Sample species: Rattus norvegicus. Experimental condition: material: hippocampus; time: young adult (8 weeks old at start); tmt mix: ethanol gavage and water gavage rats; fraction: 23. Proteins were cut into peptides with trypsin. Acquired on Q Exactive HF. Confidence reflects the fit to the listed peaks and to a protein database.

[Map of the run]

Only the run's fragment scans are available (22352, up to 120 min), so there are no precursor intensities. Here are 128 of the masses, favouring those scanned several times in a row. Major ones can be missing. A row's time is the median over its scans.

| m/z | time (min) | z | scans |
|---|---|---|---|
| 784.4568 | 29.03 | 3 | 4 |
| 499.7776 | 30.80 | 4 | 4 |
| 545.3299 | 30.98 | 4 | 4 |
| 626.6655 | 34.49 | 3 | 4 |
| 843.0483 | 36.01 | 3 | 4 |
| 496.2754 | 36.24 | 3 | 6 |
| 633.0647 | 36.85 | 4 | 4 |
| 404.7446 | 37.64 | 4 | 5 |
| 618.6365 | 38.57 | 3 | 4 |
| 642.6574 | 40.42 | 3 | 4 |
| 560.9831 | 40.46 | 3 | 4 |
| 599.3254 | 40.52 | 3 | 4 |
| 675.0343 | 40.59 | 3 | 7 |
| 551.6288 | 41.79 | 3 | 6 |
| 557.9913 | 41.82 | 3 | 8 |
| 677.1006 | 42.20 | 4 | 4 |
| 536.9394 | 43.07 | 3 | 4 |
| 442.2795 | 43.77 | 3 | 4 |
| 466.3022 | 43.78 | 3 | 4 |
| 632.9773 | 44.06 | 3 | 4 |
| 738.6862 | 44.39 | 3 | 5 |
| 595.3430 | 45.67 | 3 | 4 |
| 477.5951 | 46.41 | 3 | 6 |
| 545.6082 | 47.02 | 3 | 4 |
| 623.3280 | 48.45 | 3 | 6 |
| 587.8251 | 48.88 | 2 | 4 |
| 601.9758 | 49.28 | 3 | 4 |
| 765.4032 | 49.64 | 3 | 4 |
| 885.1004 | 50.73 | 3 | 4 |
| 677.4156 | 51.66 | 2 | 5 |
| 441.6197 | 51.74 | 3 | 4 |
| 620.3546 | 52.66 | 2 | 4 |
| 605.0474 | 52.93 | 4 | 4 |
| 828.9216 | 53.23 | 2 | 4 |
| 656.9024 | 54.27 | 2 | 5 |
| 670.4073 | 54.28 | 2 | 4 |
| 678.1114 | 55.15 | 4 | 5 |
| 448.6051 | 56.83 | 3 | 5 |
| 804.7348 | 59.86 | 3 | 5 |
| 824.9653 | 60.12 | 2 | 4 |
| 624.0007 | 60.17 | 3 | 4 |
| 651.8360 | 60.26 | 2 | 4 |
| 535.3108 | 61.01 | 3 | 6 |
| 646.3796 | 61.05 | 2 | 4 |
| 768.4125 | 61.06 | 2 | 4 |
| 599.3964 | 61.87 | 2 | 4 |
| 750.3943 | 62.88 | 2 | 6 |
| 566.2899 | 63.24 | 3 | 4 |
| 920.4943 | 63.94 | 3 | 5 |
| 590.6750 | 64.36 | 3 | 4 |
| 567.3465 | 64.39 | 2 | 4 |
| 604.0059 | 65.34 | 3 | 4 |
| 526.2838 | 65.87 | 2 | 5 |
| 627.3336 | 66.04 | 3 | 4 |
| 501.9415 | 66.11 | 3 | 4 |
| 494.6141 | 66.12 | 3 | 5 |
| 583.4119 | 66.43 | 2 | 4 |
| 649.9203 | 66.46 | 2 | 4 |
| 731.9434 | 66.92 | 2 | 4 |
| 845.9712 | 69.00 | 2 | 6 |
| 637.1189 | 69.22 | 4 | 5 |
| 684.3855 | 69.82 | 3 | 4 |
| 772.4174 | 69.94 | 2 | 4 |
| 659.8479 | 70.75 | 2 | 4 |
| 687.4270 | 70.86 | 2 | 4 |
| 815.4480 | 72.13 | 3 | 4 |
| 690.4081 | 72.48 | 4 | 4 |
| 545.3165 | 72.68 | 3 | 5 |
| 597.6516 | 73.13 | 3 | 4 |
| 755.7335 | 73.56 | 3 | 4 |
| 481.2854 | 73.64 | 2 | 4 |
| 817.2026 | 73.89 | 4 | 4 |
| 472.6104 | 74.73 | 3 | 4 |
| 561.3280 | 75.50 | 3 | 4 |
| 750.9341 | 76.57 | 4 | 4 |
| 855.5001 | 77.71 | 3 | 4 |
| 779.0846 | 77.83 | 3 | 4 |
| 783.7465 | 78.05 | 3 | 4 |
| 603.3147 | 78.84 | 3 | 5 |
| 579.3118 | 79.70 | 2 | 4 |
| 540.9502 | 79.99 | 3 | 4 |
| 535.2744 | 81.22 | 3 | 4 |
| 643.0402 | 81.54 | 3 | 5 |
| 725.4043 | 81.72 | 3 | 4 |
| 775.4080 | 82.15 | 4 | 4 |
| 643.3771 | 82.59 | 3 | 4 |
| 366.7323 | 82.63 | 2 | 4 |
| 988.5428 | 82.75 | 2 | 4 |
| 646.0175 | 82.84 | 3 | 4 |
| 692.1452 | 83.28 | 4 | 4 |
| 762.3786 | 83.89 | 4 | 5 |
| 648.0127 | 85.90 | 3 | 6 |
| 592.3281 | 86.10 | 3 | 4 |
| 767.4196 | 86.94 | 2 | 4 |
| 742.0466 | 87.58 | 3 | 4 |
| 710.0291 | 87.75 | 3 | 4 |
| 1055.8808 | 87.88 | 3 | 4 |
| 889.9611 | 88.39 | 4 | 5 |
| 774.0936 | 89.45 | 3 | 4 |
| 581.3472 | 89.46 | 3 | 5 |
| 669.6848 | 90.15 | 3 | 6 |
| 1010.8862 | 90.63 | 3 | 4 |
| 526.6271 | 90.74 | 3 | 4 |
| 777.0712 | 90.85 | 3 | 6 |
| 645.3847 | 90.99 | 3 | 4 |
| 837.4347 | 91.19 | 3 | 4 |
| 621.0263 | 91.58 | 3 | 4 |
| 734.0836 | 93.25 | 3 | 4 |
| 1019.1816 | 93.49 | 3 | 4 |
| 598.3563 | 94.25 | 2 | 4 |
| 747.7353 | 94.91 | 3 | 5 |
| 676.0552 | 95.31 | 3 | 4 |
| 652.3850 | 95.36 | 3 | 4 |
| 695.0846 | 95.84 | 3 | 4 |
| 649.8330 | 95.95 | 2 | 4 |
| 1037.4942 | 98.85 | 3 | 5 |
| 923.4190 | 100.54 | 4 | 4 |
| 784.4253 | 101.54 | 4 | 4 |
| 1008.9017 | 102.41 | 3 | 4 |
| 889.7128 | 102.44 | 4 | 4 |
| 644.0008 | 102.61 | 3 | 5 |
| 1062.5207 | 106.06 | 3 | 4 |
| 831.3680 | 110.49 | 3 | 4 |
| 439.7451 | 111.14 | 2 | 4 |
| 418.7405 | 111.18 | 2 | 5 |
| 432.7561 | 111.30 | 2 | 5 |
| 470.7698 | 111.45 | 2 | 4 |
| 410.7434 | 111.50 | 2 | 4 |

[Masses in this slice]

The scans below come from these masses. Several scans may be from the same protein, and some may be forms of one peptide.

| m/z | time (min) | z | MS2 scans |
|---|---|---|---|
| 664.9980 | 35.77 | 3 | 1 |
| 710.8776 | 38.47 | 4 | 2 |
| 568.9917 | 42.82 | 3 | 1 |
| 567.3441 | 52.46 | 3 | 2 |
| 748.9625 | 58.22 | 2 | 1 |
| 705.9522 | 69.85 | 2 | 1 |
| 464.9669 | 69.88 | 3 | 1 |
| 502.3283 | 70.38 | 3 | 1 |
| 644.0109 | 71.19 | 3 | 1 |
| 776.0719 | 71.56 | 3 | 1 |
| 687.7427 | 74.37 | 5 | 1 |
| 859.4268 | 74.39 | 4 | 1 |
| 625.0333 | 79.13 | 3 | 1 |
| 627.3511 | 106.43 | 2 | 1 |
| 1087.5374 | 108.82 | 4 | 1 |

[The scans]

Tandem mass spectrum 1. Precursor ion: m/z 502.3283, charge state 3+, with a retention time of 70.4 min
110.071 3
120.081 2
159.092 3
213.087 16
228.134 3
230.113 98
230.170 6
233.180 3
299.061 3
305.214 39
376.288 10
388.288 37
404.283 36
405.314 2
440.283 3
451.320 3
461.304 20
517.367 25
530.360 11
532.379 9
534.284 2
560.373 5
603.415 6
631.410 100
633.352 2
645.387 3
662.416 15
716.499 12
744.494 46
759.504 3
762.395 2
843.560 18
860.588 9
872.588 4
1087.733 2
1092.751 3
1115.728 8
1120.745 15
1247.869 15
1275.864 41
Ion assignments: b3 = 631.410; y2 = 230.113; b4 = 744.494; b6 = 1275.864; cleaved tag = 305.214; b1 = 404.283; b2 = 517.367; b5 = 843.560; y2-NH3 = 213.087; a6 = 1247.869; y3 = 662.416; a4 = 716.499; internal K[+304.2071]P = 530.360; a1 = 376.288; internal VK[+304.2071] = 532.379; a3 = 603.415; internal LN = 228.134; y3-NH3 = 645.387; internal NIVK[+304.2071] = 759.504; internal LNIV = 440.283
Assignment: [+304.2071]-VLNIVK[+304.2071]PN (99%)
Protein: Phosphatidate cytidylyltransferase, mitochondrial (Tamm41, D3ZKT0)

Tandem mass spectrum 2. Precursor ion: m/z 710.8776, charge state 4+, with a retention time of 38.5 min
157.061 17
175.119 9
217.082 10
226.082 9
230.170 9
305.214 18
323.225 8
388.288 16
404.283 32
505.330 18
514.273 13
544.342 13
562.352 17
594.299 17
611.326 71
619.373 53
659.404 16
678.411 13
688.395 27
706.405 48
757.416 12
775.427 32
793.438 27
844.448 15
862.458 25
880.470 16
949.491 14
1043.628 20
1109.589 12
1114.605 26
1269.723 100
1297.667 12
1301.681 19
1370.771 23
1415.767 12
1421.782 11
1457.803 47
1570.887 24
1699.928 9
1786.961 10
Ion assignments: y8 = 1269.723; y5 = 611.326; b4 = 619.373; b5 = 706.405; y10 = 1457.803; b6-H2O = 775.427; b1 = 404.283; b6 = 793.438; b5-H2O = 688.395; b7-H2O = 862.458; y11 = 1570.887; y9 = 1370.771; y6 = 1043.628; cleaved tag = 305.214; b2 = 505.330; b3 = 562.352; y5-NH3 = 594.299; internal PEK[+304.2071] = 659.404; b7 = 880.470; b8-H2O = 949.491; a5 = 678.411; b3-H2O = 544.342; y4 = 514.273; y13 = 1786.961; internal SE = 217.082; y1 = 175.119; y12 = 1699.928
Assignment: [+304.2071]-VTGGSSSSSSELSTPEK[+304.2071]PPNQR (99%)
Protein: Hamartin (Tsc1, Q9Z136)

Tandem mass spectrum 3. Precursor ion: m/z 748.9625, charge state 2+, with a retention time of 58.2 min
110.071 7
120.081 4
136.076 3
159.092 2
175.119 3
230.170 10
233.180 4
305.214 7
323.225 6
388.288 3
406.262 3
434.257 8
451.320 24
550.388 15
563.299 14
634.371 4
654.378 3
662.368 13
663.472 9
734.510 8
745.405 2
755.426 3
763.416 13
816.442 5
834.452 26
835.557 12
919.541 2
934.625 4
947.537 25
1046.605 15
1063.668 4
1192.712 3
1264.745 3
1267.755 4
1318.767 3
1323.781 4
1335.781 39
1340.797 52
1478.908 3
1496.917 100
Ion assignments: precursor = 1496.917; b5 = 834.452; b6 = 947.537; y1 = 451.320; b7 = 1046.605; y2 = 550.388; b2 = 563.299; b3 = 662.368; b4 = 763.416; y5 = 835.557; y3 = 663.472; b1 = 434.257; y4 = 734.510; cleaved tag = 305.214; b5-H2O = 816.442; y6 = 934.625; y7 = 1063.668; a3 = 634.371; a1 = 406.262; a6 = 919.541; b4-H2O = 745.405
Assignment: [+304.2071]-EEVTAIVK[+304.2071] (99%)
Protein: Arf-GAP with Rho-GAP domain, ANK repeat and PH domain-containing protein 1 (Arap1, A0A8I6AQA1)

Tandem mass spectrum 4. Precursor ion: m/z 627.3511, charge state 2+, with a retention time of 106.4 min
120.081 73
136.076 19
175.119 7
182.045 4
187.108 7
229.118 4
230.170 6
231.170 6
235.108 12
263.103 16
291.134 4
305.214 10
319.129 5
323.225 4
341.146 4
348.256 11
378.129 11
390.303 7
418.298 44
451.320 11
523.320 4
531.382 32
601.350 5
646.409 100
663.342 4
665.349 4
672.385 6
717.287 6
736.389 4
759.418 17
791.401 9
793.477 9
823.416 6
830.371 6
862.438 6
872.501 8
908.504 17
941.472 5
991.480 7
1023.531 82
Ion assignments: b3 = 646.409; b6 = 1023.531; immonium F = 120.081; b1 = 418.298; b2 = 531.382; b5 = 908.504; internal DF = 263.103; internal DF-CO = 235.108; internal DFD = 378.129; cleaved tag = 305.214; b4 = 793.477; a1 = 390.303; y2 = 231.170; internal LD = 229.118
Assignment: [+304.2071]-LLDFDDVL (99%)
Protein: NMDA receptor synaptonuclear signaling and neuronal migration factor (Nsmf, Q9EPI6)

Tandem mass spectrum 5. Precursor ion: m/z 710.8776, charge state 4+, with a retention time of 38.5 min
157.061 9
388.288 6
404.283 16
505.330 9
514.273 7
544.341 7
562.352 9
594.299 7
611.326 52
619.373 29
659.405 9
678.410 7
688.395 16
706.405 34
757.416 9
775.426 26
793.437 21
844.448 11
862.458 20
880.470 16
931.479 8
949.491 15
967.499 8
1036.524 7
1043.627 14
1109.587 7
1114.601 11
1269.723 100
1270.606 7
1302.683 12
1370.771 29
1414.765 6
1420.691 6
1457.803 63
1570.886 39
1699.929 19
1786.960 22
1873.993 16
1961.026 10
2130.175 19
Same precursor as scan 2 and at about the same time. The peaks in common include that scan's y5, y6, y8, y9, y10, y11, y12 and y13.
Ion assignments: y8 = 1269.723; y10 = 1457.803; y5 = 611.326; y11 = 1570.886; b5 = 706.405; y9 = 1370.771; b4 = 619.373; b6-H2O = 775.426; y13 = 1786.960; b6 = 793.437; b7-H2O = 862.458; y12 = 1699.929; b5-H2O = 688.395; b1 = 404.283; y14 = 1873.993; b7 = 880.470; b8-H2O = 949.491; y6 = 1043.627; y15 = 1961.026; b2 = 505.330; internal PEK[+304.2071] = 659.405; b3 = 562.352; b8 = 967.499; y4 = 514.273; b3-H2O = 544.341; b11 = 1270.606; b9-H2O = 1036.524; a5 = 678.410; y5-NH3 = 594.299
Assignment: [+304.2071]-VTGGSSSSSSELSTPEK[+304.2071]PPNQR (99%)
Protein: Hamartin (Tsc1, Q9Z136)

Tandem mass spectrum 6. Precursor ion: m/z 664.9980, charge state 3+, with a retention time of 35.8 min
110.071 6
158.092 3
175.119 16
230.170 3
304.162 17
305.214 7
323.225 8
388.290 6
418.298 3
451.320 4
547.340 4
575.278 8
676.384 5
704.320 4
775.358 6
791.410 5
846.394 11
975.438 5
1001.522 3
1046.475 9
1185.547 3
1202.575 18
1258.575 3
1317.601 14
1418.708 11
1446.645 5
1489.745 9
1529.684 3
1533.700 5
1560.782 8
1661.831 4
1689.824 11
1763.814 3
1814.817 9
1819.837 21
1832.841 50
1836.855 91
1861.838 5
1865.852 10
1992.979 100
Ion assignments: precursor = 1992.979; y11 = 1202.575; y2 = 304.162; y1 = 175.119; y12 = 1317.601; b10 = 1418.708; b13 = 1689.824; y8 = 846.394; y10 = 1046.475; b11 = 1489.745; y5 = 575.278; b12 = 1560.782; cleaved tag = 305.214; y7 = 775.358; b3 = 676.384; b4 = 791.410; y9 = 975.438; y13 = 1446.645; y6 = 704.320; b2 = 547.340; a13 = 1661.831; b6-NH3 = 1001.522; y1-NH3 = 158.092; y11-NH3 = 1185.547; b1 = 418.298
Assignment: [+304.2071]-LEEDRAEAAEAAEER (99%)
Protein: Hamartin (Tsc1, Q9Z136)

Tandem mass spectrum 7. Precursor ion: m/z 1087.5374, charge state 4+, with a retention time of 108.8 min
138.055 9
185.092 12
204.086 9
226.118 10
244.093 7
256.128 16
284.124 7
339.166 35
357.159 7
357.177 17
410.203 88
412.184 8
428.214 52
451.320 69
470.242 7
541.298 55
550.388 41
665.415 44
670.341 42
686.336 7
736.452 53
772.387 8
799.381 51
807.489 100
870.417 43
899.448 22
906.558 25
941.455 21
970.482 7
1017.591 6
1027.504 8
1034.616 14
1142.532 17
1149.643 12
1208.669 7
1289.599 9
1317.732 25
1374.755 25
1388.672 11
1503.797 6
Ion assignments: y5 = 807.489; b5-H2O = 410.203; y1 = 451.320; b6 = 541.298; y4 = 736.452; b5 = 428.214; b8 = 799.381; y3 = 665.415; b9 = 870.417; b7 = 670.341; y2 = 550.388; b4-H2O = 339.166; y6 = 906.558; y10 = 1317.732; y11 = 1374.755; b10 = 941.455; b4 = 357.177; b3 = 256.128; y7 = 1034.616; y8 = 1149.643; b2 = 185.092; internal GPA = 226.118; internal QEGP = 412.184; internal PMGAL = 470.242; internal APMG = 357.159; internal EGP = 284.124; internal QD = 244.093; y12 = 1503.797; y7-NH3 = 1017.591
Assignment: [+42.0106]-AAATALEEAAAPMGALC[+57.0215]GLVQDFVMGQQEGPADQVAADVK[+304.2071] (99%)
Protein: MMS19 nucleotide excision repair protein (Mms19, M0R6T4)

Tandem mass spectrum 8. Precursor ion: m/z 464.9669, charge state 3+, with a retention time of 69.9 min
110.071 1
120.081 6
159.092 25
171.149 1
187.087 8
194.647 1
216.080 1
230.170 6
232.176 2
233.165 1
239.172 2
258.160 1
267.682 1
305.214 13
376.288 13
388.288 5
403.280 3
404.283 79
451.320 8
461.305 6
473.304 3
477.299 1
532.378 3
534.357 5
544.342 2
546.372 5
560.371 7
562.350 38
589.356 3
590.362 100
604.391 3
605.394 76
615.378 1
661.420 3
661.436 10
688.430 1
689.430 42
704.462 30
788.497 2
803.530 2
Ion assignments: b2 = 590.362; b1 = 404.283; y3 = 605.394; b3 = 689.430; y4 = 704.462; immonium W = 159.092; cleaved tag = 305.214; a1 = 376.288; a3 = 661.436; y1 = 451.320; y2 = 534.357; b4 = 788.497; y5 = 803.530; y2++ = 267.682
Assignment: [+304.2071]-VWVVAT[-18.0106]K[+304.2071] (90%)
Protein: Platelet-activating factor acetylhydrolase IB subunit alpha (Pafah1b1, P63004)

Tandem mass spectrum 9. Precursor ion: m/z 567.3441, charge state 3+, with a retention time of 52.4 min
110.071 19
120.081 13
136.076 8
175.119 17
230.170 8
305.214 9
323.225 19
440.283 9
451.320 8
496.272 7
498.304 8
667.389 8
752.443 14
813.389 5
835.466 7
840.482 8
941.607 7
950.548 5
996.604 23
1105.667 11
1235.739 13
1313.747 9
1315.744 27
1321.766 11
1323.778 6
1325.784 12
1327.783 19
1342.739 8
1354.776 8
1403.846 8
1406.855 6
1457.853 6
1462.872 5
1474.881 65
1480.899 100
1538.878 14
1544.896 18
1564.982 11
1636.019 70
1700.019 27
Ion assignments: precursor = 1700.019; y1 = 175.119; y7-CH4SO = 752.443; immonium F = 120.081; b6-CH4SO = 1235.739; cleaved tag = 305.214; y4-NH3 = 498.304; b3 = 941.607
Assignment: [+304.2071]-FK[+304.2071]GPM[+15.9949]NILR (90%)
Protein: Gamma-aminobutyric acid receptor subunit alpha-2 (Gabra2, P23576)

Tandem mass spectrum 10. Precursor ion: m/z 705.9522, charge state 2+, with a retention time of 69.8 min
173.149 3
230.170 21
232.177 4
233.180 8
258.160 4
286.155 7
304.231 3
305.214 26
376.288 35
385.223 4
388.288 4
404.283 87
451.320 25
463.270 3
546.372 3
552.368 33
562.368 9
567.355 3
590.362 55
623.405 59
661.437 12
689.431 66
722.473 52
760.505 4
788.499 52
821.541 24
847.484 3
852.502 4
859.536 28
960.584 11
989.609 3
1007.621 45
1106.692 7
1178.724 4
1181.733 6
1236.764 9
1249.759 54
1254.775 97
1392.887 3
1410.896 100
Against scan 8, this peptide measures about 18.01 Da heavier. Recurring here: that scan's b1, b2, b3, b4 and y1. Moved by the same mass: that scan's y2 to 552.368, y3 to 623.405, y4 to 722.473, y5 to 821.541.
Ion assignments: precursor = 1410.896; b1 = 404.283; b3 = 689.431; y3 = 623.405; b2 = 590.362; y4 = 722.473; b4 = 788.499; y6 = 1007.621; a1 = 376.288; y2 = 552.368; b5 = 859.536; cleaved tag = 305.214; y1 = 451.320; y5 = 821.541; a3 = 661.437; b6 = 960.584; a2 = 562.368; internal WV = 286.155; a4 = 760.505; internal WVV = 385.223; internal WV-CO = 258.160; y6-H2O = 989.609
Assignment: [+304.2071]-VWVVATK[+304.2071] (99%)
Protein: Platelet-activating factor acetylhydrolase IB subunit alpha (Pafah1b1, P63004)

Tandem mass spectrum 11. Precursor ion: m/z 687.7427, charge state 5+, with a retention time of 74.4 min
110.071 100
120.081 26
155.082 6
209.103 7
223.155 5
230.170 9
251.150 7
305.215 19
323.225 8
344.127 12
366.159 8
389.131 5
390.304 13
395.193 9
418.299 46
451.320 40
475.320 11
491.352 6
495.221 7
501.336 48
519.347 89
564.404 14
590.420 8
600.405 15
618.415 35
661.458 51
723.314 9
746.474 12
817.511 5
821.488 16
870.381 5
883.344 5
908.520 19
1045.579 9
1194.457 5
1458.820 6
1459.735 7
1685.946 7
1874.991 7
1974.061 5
Ion assignments: immonium H = 110.071; b2 = 519.347; y3 = 661.458; b2-H2O = 501.336; b1 = 418.299; y1 = 451.320; b3 = 618.415; immonium F = 120.081; cleaved tag = 305.215; y5 = 908.520; y4 = 821.488; b3-H2O = 600.405; y2 = 564.404; a1 = 390.304; internal PMD = 344.127; b4 = 746.474; y6 = 1045.579; internal PMHLED = 723.314; internal PMH = 366.159; a3 = 590.420; internal HLED = 495.221; y10 = 1459.735; internal AH = 209.103; internal HL = 251.150; a2 = 491.352; internal C[+57.0215]PM = 389.131; internal HL-CO = 223.155; b5 = 817.511
Assignment: [+304.2071]-LTVQAEC[+57.0215]PMHLEDFPMDAHSC[+57.0215]PLK[+304.2071] (99%)
Protein: Gamma-aminobutyric acid receptor subunit alpha-2 (Gabra2, P23576)

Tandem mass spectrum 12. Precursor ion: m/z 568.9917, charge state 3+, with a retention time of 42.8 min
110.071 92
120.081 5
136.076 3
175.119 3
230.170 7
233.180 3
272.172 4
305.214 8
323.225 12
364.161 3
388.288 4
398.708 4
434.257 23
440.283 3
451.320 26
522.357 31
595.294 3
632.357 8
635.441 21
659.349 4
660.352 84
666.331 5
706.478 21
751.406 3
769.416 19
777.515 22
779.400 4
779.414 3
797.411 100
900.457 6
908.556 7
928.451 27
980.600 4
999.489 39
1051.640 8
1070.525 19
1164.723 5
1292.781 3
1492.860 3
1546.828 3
Ion assignments: b4 = 797.411; immonium H = 110.071; b3 = 660.352; b6 = 999.489; y2 = 522.357; b5 = 928.451; y1 = 451.320; b1 = 434.257; y5 = 777.515; y4 = 706.478; y3 = 635.441; b7 = 1070.525; a4 = 769.416; a3 = 632.357; cleaved tag = 305.214; y6 = 908.556; a5 = 900.457; b4-H2O = 779.400; internal PEH = 364.161
Assignment: [+304.2071]-EPEHMAALAK[+304.2071] (99%)
Protein: C-Jun-amino-terminal kinase-interacting protein 1 (Mapk8ip1, Q9R237)

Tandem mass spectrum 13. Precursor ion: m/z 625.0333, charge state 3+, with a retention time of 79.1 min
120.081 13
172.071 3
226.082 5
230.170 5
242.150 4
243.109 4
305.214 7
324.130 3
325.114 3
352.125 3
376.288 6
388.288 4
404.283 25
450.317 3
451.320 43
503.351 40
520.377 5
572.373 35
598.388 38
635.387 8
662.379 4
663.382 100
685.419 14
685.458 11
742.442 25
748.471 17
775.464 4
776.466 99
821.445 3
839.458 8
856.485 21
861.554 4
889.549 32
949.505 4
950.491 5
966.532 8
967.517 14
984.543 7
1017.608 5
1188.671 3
Ion assignments: b3 = 663.382; b4 = 776.466; y1 = 451.320; b2 = 503.351; y2 = 598.388; b5 = 889.549; b1 = 404.283; y4 = 742.442; y5 = 856.485; a4 = 748.471; y6-NH3 = 967.517; y3 = 685.419; immonium F = 120.081; y5-NH3 = 839.458; y6-H2O = 966.532; a3 = 635.387; y6 = 984.543; cleaved tag = 305.214; a1 = 376.288; b6 = 1017.608; a5 = 861.554; internal QN = 243.109; internal IQ = 242.150; b8 = 1188.671; internal NG = 172.071
Assignment: [+304.2071]-VVC[+57.0215]LIQNGSFK[+304.2071] (99%)
Protein: Signal recognition particle subunit SRP72 (rCG_57035, A6JCW4)

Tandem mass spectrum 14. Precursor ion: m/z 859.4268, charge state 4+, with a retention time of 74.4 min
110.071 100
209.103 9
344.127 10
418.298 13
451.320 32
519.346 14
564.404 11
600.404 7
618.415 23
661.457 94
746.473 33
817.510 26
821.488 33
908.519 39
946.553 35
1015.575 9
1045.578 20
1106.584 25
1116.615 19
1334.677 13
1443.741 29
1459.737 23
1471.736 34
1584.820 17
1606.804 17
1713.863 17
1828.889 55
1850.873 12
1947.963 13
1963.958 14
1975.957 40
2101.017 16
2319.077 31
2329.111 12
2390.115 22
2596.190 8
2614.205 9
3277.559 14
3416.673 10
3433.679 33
The same neutral mass as scan 11, in a different charge state and at about the same time. The peaks in common include that scan's b5, y1, y2, y3, y4, y5, y6 and y10.
Ion assignments: immonium H = 110.071; y3 = 661.457; b13 = 1828.889; b14 = 1975.957; y5 = 908.519; b6 = 946.553; b10 = 1471.736; y4 = 821.488; b4 = 746.473; y1 = 451.320; b17 = 2319.077; a10 = 1443.741; b5 = 817.510; b7 = 1106.584; b3 = 618.415; y10 = 1459.737; b18 = 2390.115; y6 = 1045.578; y7 = 1116.615; y11 = 1606.804; b11 = 1584.820; b12 = 1713.863; y15 = 2101.017; y14 = 1963.958; b2 = 519.346; a14 = 1947.963; b9 = 1334.677; b1 = 418.298; y13 = 1850.873; y17 = 2329.111; y2 = 564.404; internal PMD = 344.127; internal AH = 209.103; b20 = 2614.205; b20-H2O = 2596.190; b3-H2O = 600.404
Assignment: [+304.2071]-LTVQAEC[+57.0215]PMHLEDFPMDAHSC[+57.0215]PLK[+304.2071] (99%)
Protein: Gamma-aminobutyric acid receptor subunit alpha-2 (Gabra2, P23576)

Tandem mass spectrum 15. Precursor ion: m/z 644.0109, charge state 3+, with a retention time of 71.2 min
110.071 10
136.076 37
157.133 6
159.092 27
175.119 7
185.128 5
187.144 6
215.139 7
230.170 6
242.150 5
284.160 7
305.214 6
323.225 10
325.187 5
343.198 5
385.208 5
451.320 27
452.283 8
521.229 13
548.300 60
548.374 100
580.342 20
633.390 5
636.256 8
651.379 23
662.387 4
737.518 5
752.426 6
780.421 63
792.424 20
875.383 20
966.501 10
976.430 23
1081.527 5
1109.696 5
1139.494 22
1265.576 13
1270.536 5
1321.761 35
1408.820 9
Ion assignments: y2 = 548.374; b4 = 780.421; immonium W = 159.092; y1 = 451.320; b3 = 651.379; b2 = 580.342; b8-H2O = 1265.576; b5 = 966.501; b1 = 452.283; internal SVP = 284.160; cleaved tag = 305.214; a4 = 752.426; b6 = 1081.527
Assignment: [+304.2071]-FQAEWDDSVPK[+304.2071] (99%)
Protein: Phosphatidylethanolamine-binding protein 1 (Pebp1, P31044)

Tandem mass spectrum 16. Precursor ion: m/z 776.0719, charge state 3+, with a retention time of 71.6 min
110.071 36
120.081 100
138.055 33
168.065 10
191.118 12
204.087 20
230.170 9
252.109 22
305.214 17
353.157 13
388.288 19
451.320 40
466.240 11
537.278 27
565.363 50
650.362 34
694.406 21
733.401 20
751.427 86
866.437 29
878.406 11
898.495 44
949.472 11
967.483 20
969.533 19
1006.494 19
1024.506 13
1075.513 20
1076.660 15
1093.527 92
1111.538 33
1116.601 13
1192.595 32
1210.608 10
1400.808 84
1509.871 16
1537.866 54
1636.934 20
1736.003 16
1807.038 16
Ion assignments: immonium F = 120.081; b11-H2O = 1093.527; y4 = 751.427; y2 = 565.363; y5 = 898.495; y1 = 451.320; immonium H = 110.071; b6 = 650.362; b11 = 1111.538; b12-H2O = 1192.595; b8 = 866.437; b5 = 537.278; b2 = 252.109; y3 = 694.406; b9 = 967.483; b7-H2O = 733.401; y6 = 969.533; b10-H2O = 1006.494; cleaved tag = 305.214; b10 = 1024.506; b3 = 353.157; y7 = 1116.601; b9-H2O = 949.472; b4 = 466.240; b12 = 1210.608
Assignment: NHTLALTDTGSVFAFGENK[+304.2071] (99%)
Protein: Protein RCC2 (Rcc2, F1LVV4)

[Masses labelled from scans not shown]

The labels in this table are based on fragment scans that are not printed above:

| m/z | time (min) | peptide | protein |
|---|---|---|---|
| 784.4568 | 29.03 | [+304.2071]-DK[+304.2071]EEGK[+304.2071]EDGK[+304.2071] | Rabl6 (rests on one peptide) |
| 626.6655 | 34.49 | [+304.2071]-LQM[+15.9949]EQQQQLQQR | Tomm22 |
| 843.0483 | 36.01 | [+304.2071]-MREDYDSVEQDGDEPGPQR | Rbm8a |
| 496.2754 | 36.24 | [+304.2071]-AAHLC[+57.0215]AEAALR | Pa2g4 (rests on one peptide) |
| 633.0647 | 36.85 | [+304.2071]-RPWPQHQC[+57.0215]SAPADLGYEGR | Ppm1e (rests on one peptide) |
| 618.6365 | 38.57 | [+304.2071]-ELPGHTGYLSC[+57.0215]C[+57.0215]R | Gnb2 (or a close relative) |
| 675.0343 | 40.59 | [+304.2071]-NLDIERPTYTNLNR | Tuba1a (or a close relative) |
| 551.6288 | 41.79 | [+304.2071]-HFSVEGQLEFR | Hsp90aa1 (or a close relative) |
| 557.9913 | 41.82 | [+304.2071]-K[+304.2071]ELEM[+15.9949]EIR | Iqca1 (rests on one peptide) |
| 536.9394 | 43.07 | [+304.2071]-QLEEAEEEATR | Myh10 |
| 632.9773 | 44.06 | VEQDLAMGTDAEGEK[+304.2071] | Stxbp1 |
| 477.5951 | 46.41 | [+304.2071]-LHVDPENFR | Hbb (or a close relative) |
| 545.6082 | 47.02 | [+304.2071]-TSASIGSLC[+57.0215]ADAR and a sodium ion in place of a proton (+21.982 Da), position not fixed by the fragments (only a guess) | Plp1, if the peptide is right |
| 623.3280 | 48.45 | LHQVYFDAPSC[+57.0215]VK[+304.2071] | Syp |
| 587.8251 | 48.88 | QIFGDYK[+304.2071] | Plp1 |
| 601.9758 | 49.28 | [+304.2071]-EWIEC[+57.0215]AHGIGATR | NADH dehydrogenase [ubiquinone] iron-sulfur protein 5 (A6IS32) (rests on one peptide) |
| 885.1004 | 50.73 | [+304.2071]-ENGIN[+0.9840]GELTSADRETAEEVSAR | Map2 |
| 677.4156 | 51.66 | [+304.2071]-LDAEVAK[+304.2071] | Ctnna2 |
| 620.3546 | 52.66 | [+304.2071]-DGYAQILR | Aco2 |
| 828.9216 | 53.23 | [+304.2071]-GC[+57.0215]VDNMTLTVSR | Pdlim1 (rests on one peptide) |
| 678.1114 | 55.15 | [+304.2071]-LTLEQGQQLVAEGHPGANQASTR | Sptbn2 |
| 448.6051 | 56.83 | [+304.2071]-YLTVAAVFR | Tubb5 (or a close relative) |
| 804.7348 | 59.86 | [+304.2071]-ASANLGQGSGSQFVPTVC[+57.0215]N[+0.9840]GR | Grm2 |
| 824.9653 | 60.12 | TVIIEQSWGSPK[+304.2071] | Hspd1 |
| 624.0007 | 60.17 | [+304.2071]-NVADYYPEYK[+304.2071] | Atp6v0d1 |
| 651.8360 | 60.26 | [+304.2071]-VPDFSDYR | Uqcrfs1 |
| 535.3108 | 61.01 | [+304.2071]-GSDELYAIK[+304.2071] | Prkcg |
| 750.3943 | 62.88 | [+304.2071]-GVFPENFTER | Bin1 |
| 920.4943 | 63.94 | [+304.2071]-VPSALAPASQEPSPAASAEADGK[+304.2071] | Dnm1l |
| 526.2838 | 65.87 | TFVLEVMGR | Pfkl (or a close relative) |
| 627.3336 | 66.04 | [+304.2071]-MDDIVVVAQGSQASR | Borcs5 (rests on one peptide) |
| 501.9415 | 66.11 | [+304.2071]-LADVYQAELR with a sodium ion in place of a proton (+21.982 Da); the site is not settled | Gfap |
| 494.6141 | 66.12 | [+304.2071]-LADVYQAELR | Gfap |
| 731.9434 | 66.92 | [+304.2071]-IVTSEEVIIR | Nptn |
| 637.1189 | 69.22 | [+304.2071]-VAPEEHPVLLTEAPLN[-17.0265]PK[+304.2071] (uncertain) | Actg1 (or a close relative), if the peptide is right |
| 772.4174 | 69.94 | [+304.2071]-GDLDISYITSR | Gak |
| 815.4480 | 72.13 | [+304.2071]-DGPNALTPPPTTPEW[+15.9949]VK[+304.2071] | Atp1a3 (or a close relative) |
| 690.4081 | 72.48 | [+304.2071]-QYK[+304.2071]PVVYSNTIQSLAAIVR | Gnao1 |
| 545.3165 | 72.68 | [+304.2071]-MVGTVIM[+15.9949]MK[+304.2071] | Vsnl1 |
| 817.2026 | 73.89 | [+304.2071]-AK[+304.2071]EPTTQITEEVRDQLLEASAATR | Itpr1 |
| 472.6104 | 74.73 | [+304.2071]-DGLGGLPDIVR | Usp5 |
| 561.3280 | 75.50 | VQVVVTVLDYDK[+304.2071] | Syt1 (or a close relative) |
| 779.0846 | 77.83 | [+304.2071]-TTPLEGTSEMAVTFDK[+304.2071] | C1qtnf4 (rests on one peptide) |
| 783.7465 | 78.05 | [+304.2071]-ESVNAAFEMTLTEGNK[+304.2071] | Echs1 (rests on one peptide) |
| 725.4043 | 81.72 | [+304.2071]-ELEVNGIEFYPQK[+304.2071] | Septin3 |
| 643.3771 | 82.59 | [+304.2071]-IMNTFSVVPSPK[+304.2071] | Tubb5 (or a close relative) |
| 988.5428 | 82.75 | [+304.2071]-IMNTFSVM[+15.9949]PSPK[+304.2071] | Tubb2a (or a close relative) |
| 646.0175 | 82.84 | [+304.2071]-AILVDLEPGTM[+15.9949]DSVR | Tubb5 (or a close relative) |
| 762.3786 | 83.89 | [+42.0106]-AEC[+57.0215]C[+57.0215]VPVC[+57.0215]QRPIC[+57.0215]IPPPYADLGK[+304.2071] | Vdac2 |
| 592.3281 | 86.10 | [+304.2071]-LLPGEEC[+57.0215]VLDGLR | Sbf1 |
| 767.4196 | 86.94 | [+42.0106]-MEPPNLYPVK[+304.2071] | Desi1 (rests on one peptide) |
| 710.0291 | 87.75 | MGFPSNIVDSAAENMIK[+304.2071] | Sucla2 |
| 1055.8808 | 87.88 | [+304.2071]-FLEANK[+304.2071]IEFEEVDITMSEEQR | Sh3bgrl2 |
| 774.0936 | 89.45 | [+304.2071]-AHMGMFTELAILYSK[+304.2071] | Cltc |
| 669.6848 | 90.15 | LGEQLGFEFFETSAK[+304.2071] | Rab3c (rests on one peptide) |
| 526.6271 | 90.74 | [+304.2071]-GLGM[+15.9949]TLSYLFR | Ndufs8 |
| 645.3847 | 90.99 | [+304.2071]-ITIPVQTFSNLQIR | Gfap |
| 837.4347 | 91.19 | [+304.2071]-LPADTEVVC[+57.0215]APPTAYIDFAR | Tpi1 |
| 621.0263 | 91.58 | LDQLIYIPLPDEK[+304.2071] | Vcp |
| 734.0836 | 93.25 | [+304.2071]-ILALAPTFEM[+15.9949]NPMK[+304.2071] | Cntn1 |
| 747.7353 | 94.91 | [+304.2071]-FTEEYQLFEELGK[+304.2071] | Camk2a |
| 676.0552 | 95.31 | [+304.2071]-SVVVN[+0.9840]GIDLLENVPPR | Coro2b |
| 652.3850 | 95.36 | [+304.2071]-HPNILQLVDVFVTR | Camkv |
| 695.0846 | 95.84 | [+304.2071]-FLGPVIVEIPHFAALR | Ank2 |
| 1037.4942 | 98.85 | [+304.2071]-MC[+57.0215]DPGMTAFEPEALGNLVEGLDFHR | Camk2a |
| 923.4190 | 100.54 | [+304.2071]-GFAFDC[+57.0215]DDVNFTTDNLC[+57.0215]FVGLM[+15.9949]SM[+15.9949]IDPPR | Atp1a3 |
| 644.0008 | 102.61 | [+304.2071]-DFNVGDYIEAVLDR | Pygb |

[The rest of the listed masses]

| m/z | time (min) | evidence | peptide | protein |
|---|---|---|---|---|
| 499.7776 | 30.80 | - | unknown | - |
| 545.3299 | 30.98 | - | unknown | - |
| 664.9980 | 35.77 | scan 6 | [+304.2071]-LEEDRAEAAEAAEER | Tsc1 |
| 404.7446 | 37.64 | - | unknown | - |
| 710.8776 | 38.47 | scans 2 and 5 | [+304.2071]-VTGGSSSSSSELSTPEK[+304.2071]PPNQR | Tsc1 |
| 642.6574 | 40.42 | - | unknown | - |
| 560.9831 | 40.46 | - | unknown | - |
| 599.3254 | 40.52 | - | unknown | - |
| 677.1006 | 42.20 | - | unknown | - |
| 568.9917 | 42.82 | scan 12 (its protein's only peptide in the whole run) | [+304.2071]-EPEHMAALAK[+304.2071] | Mapk8ip1 (rests on one peptide) |
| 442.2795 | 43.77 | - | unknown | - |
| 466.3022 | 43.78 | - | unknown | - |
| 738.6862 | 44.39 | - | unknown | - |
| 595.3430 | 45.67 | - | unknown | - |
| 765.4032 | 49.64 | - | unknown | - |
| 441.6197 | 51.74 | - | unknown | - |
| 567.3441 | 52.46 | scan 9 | [+304.2071]-FK[+304.2071]GPM[+15.9949]NILR | Gabra2 |
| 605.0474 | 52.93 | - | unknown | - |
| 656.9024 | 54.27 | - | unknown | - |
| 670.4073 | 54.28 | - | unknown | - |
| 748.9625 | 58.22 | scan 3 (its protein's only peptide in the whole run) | [+304.2071]-EEVTAIVK[+304.2071] | Arap1 (rests on one peptide) |
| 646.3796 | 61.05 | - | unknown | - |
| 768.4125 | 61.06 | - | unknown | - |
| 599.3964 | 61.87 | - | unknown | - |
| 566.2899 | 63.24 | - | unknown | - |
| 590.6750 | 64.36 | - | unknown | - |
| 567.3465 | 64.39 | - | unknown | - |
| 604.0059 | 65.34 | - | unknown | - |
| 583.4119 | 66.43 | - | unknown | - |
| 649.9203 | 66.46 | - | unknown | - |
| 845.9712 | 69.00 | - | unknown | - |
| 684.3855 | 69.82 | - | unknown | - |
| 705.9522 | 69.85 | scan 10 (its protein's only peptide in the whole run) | [+304.2071]-VWVVATK[+304.2071] | Pafah1b1 (rests on one peptide) |
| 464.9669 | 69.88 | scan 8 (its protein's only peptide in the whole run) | [+304.2071]-VWVVAT[-18.0106]K[+304.2071] | Pafah1b1 (rests on one peptide) |
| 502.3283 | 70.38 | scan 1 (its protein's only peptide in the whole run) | [+304.2071]-VLNIVK[+304.2071]PN | Tamm41 (rests on one peptide) |
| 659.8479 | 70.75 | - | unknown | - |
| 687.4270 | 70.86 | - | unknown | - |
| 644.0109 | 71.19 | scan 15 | [+304.2071]-FQAEWDDSVPK[+304.2071] | Pebp1 |
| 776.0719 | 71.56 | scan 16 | NHTLALTDTGSVFAFGENK[+304.2071] | Rcc2 |
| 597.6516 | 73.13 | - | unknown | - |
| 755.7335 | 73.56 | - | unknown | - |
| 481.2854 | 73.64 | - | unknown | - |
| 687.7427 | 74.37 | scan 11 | [+304.2071]-LTVQAEC[+57.0215]PMHLEDFPMDAHSC[+57.0215]PLK[+304.2071] | Gabra2 |
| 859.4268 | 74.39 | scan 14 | [+304.2071]-LTVQAEC[+57.0215]PMHLEDFPMDAHSC[+57.0215]PLK[+304.2071] | Gabra2 |
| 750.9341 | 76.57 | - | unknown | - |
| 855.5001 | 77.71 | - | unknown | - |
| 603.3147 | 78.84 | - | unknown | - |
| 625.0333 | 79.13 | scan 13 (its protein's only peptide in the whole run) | [+304.2071]-VVC[+57.0215]LIQNGSFK[+304.2071] | Signal recognition particle subunit SRP72 (A6JCW4) (rests on one peptide) |
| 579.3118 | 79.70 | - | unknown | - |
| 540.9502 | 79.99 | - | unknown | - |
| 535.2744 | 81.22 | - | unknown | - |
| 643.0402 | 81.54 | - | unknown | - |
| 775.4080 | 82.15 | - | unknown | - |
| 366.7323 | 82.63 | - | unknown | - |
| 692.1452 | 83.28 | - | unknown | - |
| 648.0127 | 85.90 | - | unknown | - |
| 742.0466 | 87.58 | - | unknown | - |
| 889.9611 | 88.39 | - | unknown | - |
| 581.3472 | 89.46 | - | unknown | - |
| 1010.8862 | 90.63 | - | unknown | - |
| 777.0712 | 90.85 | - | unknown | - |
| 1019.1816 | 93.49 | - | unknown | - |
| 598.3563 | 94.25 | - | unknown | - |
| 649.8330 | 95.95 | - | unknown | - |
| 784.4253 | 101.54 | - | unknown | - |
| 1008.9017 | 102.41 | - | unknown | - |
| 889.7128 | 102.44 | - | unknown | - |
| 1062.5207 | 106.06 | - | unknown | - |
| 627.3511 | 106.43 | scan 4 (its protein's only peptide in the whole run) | [+304.2071]-LLDFDDVL | Nsmf (rests on one peptide) |
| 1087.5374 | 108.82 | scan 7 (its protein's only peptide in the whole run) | [+42.0106]-AAATALEEAAAPMGALC[+57.0215]GLVQDFVMGQQEGPADQVAADVK[+304.2071] | Mms19 (rests on one peptide) |
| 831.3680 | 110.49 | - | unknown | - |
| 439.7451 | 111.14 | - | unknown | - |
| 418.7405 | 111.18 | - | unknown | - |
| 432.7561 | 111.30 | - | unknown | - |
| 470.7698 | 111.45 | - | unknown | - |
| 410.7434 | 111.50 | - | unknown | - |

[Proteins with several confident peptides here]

- Scans 2, 5 and 6: 2 peptides of Hamartin (Tsc1, Q9Z136). These scans cover residues 978-992 and 1034-1055 of its 1163 residues.
- Scans 9, 11 and 14: 2 peptides of Gamma-aminobutyric acid receptor subunit alpha-2 (Gabra2, P23576). These scans cover residues 104-112 and 160-183 of its 451 residues.